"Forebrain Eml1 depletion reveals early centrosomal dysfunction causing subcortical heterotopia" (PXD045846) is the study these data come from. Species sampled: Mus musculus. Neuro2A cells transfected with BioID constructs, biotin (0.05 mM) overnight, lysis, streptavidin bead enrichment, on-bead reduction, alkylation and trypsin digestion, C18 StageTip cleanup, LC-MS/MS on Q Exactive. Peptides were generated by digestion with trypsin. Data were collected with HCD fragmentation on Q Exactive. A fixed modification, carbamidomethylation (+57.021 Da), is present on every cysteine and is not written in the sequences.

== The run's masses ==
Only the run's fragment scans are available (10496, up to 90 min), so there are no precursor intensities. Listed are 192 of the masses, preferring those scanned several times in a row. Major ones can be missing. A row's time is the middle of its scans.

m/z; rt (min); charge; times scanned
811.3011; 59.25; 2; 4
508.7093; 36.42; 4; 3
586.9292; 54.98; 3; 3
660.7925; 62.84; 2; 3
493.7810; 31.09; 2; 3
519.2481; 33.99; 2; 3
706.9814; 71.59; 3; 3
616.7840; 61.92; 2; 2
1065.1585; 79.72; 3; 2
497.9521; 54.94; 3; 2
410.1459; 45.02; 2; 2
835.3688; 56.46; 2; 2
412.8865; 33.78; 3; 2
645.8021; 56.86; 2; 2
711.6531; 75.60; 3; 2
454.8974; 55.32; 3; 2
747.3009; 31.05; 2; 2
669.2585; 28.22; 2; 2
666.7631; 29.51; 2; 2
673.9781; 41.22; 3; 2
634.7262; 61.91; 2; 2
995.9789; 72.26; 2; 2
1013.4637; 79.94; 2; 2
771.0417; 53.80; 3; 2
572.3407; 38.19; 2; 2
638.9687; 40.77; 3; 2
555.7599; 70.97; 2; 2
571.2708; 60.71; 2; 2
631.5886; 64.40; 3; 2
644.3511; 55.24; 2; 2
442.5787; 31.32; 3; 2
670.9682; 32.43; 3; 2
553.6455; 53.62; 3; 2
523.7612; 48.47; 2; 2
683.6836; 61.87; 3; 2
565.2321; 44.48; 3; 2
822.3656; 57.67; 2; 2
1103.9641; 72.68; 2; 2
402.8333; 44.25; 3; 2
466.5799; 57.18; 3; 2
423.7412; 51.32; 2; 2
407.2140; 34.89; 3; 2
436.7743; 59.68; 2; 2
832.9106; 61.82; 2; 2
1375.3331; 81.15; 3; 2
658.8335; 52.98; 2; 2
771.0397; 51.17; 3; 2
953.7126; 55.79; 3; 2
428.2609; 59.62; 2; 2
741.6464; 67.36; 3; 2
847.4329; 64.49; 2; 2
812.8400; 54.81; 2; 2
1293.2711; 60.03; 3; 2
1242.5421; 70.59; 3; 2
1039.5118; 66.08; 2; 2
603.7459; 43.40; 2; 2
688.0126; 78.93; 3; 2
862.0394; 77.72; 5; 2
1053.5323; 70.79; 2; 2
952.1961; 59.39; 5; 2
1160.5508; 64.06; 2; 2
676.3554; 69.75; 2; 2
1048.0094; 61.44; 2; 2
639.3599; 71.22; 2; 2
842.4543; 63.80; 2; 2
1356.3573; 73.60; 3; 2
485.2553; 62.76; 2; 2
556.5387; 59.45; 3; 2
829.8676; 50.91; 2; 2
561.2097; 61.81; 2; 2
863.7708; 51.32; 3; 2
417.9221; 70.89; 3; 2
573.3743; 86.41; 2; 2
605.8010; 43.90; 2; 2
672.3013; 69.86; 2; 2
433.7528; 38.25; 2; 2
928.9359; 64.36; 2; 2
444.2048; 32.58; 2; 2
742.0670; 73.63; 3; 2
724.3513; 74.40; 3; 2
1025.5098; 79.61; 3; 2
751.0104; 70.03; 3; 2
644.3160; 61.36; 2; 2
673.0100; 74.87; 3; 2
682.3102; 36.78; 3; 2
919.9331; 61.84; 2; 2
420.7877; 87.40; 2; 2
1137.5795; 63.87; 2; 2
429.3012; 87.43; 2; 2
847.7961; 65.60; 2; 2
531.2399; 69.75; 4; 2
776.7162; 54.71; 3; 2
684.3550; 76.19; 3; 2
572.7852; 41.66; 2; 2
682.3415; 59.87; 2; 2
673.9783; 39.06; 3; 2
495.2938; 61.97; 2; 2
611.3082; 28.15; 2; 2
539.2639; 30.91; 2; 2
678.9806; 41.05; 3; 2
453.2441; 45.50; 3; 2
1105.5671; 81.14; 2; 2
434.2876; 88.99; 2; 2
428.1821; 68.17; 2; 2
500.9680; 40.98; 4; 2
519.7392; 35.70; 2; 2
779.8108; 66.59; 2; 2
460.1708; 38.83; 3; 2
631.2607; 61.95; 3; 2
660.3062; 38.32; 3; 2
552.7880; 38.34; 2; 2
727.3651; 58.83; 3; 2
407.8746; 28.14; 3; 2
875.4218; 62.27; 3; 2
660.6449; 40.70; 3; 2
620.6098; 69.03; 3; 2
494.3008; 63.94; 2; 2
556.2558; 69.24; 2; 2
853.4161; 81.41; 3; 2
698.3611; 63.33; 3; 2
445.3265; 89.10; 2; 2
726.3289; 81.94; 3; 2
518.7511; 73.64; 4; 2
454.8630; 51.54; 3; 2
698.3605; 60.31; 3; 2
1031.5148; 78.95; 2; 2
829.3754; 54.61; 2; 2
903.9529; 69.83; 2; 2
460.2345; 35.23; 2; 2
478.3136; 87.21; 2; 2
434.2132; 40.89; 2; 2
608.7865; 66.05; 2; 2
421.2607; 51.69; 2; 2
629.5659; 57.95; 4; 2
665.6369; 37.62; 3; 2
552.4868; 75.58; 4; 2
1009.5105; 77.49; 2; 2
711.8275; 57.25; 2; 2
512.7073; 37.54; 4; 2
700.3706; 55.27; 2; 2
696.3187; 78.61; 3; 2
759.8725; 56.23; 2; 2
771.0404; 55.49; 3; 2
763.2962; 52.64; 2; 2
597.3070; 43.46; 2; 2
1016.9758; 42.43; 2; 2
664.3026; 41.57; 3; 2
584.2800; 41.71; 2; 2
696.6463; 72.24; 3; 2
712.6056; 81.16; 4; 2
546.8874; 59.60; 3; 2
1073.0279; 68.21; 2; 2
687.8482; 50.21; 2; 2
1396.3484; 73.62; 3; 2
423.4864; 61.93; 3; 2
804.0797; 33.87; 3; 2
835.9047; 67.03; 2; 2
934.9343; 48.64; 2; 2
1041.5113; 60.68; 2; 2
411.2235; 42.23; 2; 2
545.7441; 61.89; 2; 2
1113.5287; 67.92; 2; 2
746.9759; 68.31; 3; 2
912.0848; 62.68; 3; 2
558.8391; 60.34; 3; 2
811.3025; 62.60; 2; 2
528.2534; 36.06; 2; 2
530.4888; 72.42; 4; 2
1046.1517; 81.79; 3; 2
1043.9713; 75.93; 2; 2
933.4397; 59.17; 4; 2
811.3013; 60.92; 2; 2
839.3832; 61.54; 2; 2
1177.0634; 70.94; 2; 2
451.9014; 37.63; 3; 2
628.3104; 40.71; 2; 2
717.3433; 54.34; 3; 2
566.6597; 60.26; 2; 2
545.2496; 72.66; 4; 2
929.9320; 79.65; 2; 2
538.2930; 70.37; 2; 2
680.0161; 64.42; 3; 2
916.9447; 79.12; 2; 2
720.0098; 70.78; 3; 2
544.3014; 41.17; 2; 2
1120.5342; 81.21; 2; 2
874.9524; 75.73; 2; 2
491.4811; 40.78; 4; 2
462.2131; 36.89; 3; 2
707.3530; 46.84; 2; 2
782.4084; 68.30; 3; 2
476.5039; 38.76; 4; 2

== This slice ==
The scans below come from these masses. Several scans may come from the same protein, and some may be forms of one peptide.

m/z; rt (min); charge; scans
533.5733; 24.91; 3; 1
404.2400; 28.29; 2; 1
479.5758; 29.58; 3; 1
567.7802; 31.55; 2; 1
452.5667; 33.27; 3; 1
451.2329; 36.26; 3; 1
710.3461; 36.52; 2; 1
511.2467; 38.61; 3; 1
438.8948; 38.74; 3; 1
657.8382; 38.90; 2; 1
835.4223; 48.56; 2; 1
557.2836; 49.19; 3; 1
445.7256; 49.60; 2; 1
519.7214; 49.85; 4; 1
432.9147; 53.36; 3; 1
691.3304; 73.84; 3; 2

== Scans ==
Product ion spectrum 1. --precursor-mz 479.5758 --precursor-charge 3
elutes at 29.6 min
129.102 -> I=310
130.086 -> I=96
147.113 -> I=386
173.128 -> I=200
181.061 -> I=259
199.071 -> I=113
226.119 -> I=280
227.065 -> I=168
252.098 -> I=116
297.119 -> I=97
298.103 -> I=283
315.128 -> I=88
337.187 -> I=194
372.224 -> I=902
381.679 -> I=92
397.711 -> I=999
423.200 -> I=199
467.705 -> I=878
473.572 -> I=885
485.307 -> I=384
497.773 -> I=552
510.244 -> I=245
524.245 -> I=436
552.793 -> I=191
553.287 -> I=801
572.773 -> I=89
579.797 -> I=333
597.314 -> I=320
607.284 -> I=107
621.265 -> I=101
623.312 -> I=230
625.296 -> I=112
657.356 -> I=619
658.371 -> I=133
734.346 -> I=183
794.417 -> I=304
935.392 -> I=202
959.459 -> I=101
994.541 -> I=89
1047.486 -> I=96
Fragment assignments: 147.11 (y1 +K), 372.22 (y3 +PQ), 485.31 (y4 +I), 657.36 (y6 +GD), 794.42 (y7 +H), 397.71 (y7^2), 994.54 (y9 +SL), 497.77 (y9^2), 597.31 (y11^2 +AQ), 315.13 (b3 +QDA), 129.10 (y1-H2O), 130.09 (y1-NH3), 552.79 (y10-H2O^2), 553.29 (y10-NH3^2), 227.07 (b2-NH3), 297.12 (b3-H2O), 298.10 (b3-NH3), 625.30 (b6-H2O), 381.68 (b7-H2O^2), 935.39 (b9-NH3), 467.71 (b9-H2O^2), 1047.49 (b10-H2O), 524.25 (b10-H2O^2), 572.77 (b11-H2O^2), 473.57 (parent-H2O^3), 226.12 (int(PQ)), 423.20 (int(LHGD))
Call: QDAQSLHGDIPQK [very strong, 99%]

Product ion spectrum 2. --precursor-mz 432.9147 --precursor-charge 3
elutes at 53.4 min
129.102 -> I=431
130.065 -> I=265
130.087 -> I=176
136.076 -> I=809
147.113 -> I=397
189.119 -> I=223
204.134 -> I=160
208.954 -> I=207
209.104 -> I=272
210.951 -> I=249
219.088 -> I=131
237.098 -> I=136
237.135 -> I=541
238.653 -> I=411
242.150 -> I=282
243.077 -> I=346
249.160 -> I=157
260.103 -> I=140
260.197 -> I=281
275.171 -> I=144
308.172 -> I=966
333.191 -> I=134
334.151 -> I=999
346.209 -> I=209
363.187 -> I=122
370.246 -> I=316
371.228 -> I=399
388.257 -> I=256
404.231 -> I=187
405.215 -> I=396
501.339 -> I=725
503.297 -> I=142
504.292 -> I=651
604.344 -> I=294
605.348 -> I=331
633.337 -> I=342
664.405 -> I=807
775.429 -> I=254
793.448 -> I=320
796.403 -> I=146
Fragment assignments: 147.11 (y1 +K), 260.20 (y2 +I), 388.26 (y3 +Q), 501.34 (y4 +L), 664.41 (y5 +Y), 793.45 (y6 +E), 237.14 (b2 +VH), 308.17 (b3 +A), 504.29 (b5 +PV), 633.34 (b6 +E), 796.40 (b7 +Y), 129.10 (y1-H2O), 130.09 (y1-NH3), 370.25 (y3-H2O), 371.23 (y3-NH3), 775.43 (y6-H2O), 209.10 (int(HA)), 242.15 (int(LQ)), 405.22 (int(YLQ)), 136.08 (Imm-Y)
Call: VHAPVEYLQIK [very strong, 99%]

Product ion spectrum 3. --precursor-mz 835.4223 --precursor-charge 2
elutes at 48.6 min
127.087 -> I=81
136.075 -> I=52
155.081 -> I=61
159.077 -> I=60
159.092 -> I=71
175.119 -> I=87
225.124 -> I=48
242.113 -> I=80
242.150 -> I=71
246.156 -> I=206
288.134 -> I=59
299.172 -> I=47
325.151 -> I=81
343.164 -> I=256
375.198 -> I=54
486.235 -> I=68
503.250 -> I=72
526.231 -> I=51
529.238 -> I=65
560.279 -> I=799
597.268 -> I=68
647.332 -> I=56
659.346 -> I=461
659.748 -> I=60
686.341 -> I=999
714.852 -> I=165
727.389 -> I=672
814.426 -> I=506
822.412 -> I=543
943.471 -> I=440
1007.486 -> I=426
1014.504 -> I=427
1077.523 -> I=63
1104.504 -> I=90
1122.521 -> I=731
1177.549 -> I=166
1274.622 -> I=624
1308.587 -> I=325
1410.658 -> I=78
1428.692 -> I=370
Fragment assignments: 175.12 (y1 +R), 814.43 (y7), 943.47 (y8 +E), 1014.50 (y9 +A), 1274.62 (y11 +PY), 686.34 (y12^2 +P), 1428.69 (y13 +G), 714.85 (y13^2), 242.15 (b2 +LQ), 299.17 (b3 +G), 225.12 (b2-NH3), 127.09 (int(GP-CO)), 155.08 (int(GP)), 136.08 (Imm-Y)
Call: LQGPPYAESPPCVVR [very strong, 99%]

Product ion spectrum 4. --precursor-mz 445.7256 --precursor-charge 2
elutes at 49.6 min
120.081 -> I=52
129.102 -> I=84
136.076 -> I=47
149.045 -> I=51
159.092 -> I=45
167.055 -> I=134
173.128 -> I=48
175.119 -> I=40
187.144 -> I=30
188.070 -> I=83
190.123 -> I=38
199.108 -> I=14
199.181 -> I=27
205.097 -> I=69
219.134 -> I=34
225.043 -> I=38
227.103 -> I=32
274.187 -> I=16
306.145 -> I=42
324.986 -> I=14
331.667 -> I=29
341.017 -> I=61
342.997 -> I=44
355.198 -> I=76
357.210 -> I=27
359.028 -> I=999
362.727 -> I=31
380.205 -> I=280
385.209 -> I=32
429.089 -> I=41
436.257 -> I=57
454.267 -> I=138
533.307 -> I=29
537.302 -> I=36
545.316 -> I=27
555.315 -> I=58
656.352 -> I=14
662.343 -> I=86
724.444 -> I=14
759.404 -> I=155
Fragment assignments: 205.10 (y1 +W), 306.15 (y2 +T), 533.31 (y4 +KV), 759.40 (y6 +PE), 380.21 (y6^2), 355.20 (int(PEK)), 357.21 (int(EKV)), 454.27 (int(PEKV)), 555.32 (int(PEKVT)), 159.09 (Imm-W)
Call: MPEKVTW [very strong, 98%]

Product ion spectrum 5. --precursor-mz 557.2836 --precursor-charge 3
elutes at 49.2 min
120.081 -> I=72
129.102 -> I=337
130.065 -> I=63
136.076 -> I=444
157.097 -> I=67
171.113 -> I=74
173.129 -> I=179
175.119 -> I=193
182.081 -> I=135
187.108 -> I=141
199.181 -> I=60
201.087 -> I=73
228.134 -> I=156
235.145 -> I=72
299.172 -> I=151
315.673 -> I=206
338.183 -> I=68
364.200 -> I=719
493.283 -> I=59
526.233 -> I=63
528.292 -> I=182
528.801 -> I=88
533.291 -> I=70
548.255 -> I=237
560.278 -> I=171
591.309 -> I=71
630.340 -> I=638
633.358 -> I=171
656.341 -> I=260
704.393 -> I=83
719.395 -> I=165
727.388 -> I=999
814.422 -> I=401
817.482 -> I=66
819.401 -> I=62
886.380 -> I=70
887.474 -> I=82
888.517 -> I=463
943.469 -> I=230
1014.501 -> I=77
The same neutral mass as scan 3, at another charge. Shared peaks include scan 3's b3, y1, y7 and y9.
Fragment assignments: 175.12 (y1 +R), 533.29 (y4 +CVV), 630.34 (y5 +P), 315.67 (y5^2), 364.20 (y6^2 +P), 814.42 (y7 +S), 1014.50 (y9 +AE), 299.17 (b3 +LQG), 493.28 (b5 +PP), 656.34 (b6 +Y), 727.39 (b7 +A), 201.09 (int(AE)), 136.08 (Imm-Y)
Call: LQGPPYAESPPCVVR [very strong, 98%]

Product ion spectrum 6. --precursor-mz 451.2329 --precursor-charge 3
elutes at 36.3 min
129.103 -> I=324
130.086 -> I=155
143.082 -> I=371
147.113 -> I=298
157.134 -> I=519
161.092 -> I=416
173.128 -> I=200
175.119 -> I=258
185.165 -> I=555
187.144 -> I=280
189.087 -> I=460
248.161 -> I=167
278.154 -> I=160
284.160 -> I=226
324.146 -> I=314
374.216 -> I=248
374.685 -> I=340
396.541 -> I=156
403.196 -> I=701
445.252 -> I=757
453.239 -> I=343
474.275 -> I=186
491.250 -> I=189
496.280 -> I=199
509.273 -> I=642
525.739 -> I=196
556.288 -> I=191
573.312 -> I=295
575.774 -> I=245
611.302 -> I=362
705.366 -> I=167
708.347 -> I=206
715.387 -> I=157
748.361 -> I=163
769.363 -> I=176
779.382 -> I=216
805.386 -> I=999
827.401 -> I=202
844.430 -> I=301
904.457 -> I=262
Fragment assignments: 175.12 (y1 +R), 374.22 (y3 +QA), 445.25 (y4 +A), 573.31 (y5 +Q), 715.39 (y7 +AA), 844.43 (y8 +E), 491.25 (y9^2 +H), 708.35 (b6), 779.38 (b7 +A), 556.29 (y5-NH3), 827.40 (y8-NH3), 575.77 (y10-NH3^2), 157.13 (a2)
Call: ALWHEAAQAQAR [very strong, 99%]

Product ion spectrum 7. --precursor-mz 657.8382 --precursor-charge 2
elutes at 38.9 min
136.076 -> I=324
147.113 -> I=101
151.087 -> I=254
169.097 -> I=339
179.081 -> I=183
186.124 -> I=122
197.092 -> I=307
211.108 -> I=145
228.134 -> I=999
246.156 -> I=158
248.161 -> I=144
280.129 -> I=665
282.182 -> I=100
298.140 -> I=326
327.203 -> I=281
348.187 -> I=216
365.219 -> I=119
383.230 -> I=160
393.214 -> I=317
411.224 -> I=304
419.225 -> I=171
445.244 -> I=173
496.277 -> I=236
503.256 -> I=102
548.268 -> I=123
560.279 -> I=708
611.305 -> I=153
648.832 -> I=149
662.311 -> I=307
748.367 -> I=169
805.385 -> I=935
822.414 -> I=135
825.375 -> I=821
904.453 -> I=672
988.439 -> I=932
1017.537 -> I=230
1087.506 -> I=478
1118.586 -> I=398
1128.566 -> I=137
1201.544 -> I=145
Fragment assignments: 147.11 (y1 +K), 248.16 (y2 +T), 411.22 (y3 +Y), 748.37 (b6), 805.39 (b7 +G), 904.45 (b8 +V), 393.21 (y3-H2O), 648.83 (parent-H2O^2), 136.08 (Imm-Y)
Call: CLFVDLGVYTK [moderate, 80%]

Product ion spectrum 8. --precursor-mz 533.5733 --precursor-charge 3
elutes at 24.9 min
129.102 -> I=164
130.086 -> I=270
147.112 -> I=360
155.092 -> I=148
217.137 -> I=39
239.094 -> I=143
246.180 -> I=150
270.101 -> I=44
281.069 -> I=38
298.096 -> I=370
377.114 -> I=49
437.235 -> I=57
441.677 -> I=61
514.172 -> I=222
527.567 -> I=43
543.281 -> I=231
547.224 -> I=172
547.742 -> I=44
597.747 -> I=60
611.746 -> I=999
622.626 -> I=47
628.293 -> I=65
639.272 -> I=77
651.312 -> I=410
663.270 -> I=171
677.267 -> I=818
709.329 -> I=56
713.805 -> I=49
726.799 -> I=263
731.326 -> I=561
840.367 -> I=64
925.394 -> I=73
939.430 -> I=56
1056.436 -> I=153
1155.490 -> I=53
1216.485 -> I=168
Fragment assignments: 147.11 (y1 +K), 246.18 (y2 +V), 437.24 (y7^2), 651.31 (y11^2), 731.33 (y12^2 +C), 298.10 (b2 +HC), 514.17 (b4 +SE), 441.68 (b7^2 +PDR), 547.22 (b9^2 +PN), 611.75 (b10^2 +E), 677.27 (b11^2 +M), 726.80 (b12^2 +V), 129.10 (y1-H2O), 130.09 (y1-NH3), 270.10 (a2), 527.57 (parent-H2O^3), 377.11 (int(CSE))
Call: HCSEPDRPNEMVK [very strong, 99%]

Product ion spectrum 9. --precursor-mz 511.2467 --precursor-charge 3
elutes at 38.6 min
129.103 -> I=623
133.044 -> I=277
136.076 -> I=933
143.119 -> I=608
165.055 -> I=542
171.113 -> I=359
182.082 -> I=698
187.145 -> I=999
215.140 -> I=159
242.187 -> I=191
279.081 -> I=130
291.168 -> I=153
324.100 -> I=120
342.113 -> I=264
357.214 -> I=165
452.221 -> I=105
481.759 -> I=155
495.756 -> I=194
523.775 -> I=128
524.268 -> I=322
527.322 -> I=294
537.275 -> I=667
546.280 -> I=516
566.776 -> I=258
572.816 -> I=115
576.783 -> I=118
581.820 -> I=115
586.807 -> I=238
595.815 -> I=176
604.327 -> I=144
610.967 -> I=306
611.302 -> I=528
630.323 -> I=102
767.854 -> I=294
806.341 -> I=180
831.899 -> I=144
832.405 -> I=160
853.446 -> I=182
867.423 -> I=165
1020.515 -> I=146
Fragment assignments: 182.08 (y1 +Y), 342.11 (y2 +C), 171.11 (b2 +AV), 527.32 (b5 +LKD), 853.45 (b8 +PND), 495.76 (b9^2 +H), 546.28 (b10^2 +T), 595.82 (b11^2 +V), 324.10 (y2-H2O), 537.28 (b10-H2O^2), 586.81 (b11-H2O^2), 143.12 (a2), 242.19 (int(LK)), 357.21 (int(LKD)), 133.04 (Imm-C(cam)), 136.08 (Imm-Y)
Call: AVLKDPNDHTVCY [very strong, 99%]

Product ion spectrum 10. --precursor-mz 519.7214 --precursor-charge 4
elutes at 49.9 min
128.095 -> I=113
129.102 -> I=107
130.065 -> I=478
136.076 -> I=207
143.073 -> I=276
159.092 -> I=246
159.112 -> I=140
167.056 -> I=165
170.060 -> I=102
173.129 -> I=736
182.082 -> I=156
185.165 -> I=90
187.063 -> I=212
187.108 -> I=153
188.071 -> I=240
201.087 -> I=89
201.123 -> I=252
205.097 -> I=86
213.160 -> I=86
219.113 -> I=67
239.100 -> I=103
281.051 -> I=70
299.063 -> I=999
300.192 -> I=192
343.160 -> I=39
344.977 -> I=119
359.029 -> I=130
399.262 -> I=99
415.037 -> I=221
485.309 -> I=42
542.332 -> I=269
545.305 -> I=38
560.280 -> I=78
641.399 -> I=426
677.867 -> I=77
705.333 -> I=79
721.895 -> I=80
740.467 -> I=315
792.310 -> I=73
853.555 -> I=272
Fragment assignments: no ion series assigned
Call: unidentified
Seems to contain ions of: SVIVVGPQLK (2+), giving 187.11 (b2), 300.19 (b3), 399.26 (b4), 485.31 (y4), 542.33 (y5), 641.40 (y6), 740.47 (y7), 853.56 (y8)

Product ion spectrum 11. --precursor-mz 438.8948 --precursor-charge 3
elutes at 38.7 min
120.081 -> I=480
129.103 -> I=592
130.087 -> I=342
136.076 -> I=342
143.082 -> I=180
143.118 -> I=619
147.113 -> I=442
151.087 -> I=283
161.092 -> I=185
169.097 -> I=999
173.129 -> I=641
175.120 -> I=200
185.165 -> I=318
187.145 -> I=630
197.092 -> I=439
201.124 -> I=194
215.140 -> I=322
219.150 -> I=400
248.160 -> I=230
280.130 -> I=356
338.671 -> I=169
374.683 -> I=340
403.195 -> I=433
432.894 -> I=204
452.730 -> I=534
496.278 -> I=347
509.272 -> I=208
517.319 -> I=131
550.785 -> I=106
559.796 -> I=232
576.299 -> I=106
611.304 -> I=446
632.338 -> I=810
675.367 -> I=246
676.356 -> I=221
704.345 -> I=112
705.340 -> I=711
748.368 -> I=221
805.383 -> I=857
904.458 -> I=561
Fragment assignments: 147.11 (y1 +K), 248.16 (y2 +T), 748.37 (b6), 805.38 (b7 +G), 904.46 (b8 +V), 129.10 (y1-H2O), 130.09 (y1-NH3), 432.89 (parent-H2O^3), 120.08 (Imm-F), 136.08 (Imm-Y)
Call: CLFVDLGVYTK [strong, 90%]

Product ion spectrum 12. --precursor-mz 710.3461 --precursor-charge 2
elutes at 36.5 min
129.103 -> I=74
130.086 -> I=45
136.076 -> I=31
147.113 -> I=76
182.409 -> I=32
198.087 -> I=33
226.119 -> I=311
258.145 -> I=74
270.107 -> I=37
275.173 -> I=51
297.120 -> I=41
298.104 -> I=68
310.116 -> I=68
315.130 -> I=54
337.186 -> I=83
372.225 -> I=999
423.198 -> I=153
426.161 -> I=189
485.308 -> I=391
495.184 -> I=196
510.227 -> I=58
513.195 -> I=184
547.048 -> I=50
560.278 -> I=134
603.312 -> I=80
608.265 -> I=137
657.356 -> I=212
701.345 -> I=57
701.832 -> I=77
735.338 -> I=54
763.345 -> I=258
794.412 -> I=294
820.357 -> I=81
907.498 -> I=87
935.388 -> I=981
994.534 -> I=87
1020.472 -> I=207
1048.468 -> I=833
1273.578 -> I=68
Relative to scan 1, the neutral mass is about 17.03 Da lighter. Shared peaks include scan 1's y1, y3, y4, y6, y7 and y9. Shifted by that mass: that scan's b3 to 298.10.
Fragment assignments: 147.11 (y1 +K), 275.17 (y2 +Q), 372.23 (y3 +P), 485.31 (y4 +I), 657.36 (y6 +GD), 794.41 (y7 +H), 907.50 (y8 +L), 994.53 (y9 +S), 298.10 (b3 +[Gln->pyro-Glu]-QDA), 426.16 (b4 +Q), 513.20 (b5 +S), 763.35 (b7 +LH), 820.36 (b8 +G), 935.39 (b9 +D), 1048.47 (b10 +I), 1273.58 (b12 +PQ), 129.10 (y1-H2O), 130.09 (y1-NH3), 258.15 (y2-NH3), 495.18 (b5-H2O), 608.27 (b6-H2O), 270.11 (a3), 735.34 (a7), 1020.47 (a10), 701.35 (parent-H2O^2), 701.83 (parent-NH3^2), 226.12 (int(PQ)), 310.12 (int(HGD)), 315.13 (int(DAQ)), 423.20 (int(LHGD))
Call: [Gln->pyro-Glu]-QDAQSLHGDIPQK [very strong, 99%]

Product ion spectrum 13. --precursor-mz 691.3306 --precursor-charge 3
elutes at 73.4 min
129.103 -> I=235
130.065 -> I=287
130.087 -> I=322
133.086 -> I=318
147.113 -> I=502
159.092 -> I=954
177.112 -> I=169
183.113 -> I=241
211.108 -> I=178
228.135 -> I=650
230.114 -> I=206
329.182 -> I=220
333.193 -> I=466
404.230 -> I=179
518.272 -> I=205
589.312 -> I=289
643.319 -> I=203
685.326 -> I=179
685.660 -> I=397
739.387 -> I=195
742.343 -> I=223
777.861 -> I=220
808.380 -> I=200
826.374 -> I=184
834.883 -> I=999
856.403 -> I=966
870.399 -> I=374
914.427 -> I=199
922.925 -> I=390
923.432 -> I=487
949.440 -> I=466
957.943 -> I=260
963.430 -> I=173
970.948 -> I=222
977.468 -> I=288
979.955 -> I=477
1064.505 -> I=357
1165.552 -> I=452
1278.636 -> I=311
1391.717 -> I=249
Fragment assignments: no ion series assigned
Call: unknown

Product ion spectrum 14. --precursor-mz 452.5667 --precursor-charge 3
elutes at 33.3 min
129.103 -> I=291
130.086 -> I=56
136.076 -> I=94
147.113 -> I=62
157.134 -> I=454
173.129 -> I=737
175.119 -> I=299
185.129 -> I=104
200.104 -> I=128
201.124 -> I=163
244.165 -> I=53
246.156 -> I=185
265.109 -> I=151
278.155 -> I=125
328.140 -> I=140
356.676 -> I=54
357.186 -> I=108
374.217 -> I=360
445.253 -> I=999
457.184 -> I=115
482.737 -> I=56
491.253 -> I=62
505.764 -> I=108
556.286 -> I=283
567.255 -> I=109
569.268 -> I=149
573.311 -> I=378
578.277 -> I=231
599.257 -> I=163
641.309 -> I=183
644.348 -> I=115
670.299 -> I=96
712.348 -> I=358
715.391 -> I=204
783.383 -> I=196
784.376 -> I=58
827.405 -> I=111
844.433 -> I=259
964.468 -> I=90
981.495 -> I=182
Compared with scan 6, this peptide measures about 4.00 Da heavier. Shared peaks include scan 6's y1, y3, y4, y5, y7, y8 and y9^2. Moved by the same mass: scan 6's b6 to 712.35, b7 to 783.38.
Fragment assignments: 175.12 (y1 +R), 246.16 (y2 +A), 374.22 (y3 +Q), 445.25 (y4 +A), 573.31 (y5 +Q), 644.35 (y6 +A), 715.39 (y7 +A), 844.43 (y8 +E), 981.50 (y9 +H), 491.25 (y9^2), 185.13 (b2 +AL), 641.31 (b5 +W[Trp->Kynurenin]HE), 712.35 (b6 +A), 356.68 (b6^2), 783.38 (b7 +A), 556.29 (y5-NH3), 827.41 (y8-NH3), 357.19 (b3-H2O), 964.47 (b9-H2O), 482.74 (b9-H2O^2), 157.13 (a2), 200.10 (int(AQ)), 328.14 (int(W[Trp->Kynurenin]H)), 457.18 (int(W[Trp->Kynurenin]HE))
Call: ALW[Trp->Kynurenin]HEAAQAQAR [strong, 90%]

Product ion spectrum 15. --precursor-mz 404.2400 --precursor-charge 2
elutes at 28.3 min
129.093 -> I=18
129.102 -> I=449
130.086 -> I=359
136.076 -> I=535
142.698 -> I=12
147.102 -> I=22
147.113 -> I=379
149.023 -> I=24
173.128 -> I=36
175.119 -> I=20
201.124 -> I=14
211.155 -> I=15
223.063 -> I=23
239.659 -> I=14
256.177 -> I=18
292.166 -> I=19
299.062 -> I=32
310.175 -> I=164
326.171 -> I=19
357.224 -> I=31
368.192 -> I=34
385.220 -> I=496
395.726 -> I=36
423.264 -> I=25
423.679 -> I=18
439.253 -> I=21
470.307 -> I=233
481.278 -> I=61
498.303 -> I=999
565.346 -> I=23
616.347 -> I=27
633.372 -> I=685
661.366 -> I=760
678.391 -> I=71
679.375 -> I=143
Fragment assignments: 147.11 (y1 +K), 310.18 (y2 +Y), 423.26 (y3 +I), 385.22 (b4), 498.30 (b5 +I), 661.37 (b6 +Y), 129.10 (y1-H2O), 130.09 (y1-NH3), 292.17 (y2-H2O), 368.19 (b4-NH3), 481.28 (b5-NH3), 357.22 (a4), 470.31 (a5), 633.37 (a6), 395.73 (parent-NH3^2), 136.08 (Imm-Y)
Call: ANAKIYK [weak, 60%]

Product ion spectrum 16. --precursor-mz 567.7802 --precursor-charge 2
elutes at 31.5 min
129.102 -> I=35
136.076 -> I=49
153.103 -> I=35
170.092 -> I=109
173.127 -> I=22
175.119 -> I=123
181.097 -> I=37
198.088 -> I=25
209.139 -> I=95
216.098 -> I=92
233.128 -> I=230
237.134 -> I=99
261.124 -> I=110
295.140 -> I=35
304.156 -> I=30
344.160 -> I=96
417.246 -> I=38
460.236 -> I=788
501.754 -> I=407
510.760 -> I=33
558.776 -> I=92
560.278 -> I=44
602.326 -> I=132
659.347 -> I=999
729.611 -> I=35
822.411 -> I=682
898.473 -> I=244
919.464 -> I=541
Fragment assignments: 175.12 (y1 +R), 417.25 (y3 +IE), 602.33 (y5 +GQ), 659.35 (y6 +G), 822.41 (y7 +Y), 919.46 (y8 +P), 460.24 (y8^2), 510.76 (y9^2 +T), 216.10 (b3 +GGT), 501.75 (y9-H2O^2), 198.09 (b3-H2O), 295.14 (b4-H2O), 558.78 (parent-H2O^2), 233.13 (int(PY-CO)), 261.12 (int(PY)), 136.08 (Imm-Y)
Call: GGTPYGGQIER [very strong, 99%]

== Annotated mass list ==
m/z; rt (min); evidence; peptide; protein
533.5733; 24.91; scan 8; HCSEPDRPNEMVK; gag-pol
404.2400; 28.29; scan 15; ANAKIYK (uncertain); Eif2s3x (or a close relative), if the peptide is right
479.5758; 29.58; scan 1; QDAQSLHGDIPQK; Ddx21
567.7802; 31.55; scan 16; GGTPYGGQIER; Ddx21
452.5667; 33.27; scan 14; ALW[Trp->Kynurenin]HEAAQAQAR; Iap
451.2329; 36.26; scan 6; ALWHEAAQAQAR; Iap
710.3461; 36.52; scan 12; [Gln->pyro-Glu]-QDAQSLHGDIPQK; Ddx21
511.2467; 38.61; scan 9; AVLKDPNDHTVCY; Cyb5r3
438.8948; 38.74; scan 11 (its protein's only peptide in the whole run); CLFVDLGVYTK; Primpol (rests on one peptide)
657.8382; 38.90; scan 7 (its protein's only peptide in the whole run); CLFVDLGVYTK (uncertain); Primpol, if the peptide is right (rests on one peptide)
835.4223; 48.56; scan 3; LQGPPYAESPPCVVR; Iap
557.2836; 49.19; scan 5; LQGPPYAESPPCVVR; Iap
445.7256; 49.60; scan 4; MPEKVTW; Rpl19
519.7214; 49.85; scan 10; unlabelled; -
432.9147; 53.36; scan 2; VHAPVEYLQIK; Iap
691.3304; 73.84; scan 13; unlabelled; -

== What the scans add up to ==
- Scans 1, 12 and 16: 2 peptides of Nucleolar RNA helicase 2 (Ddx21, Q9JIK5). These scans cover residues 366-376 and 534-546 of its 851 residues.
- Scans 2, 3, 5, 6 and 14: 3 peptides of IgE-binding protein (Iap, P03975). These scans cover residues 170-184, 229-239 and 291-302 of its 557 residues.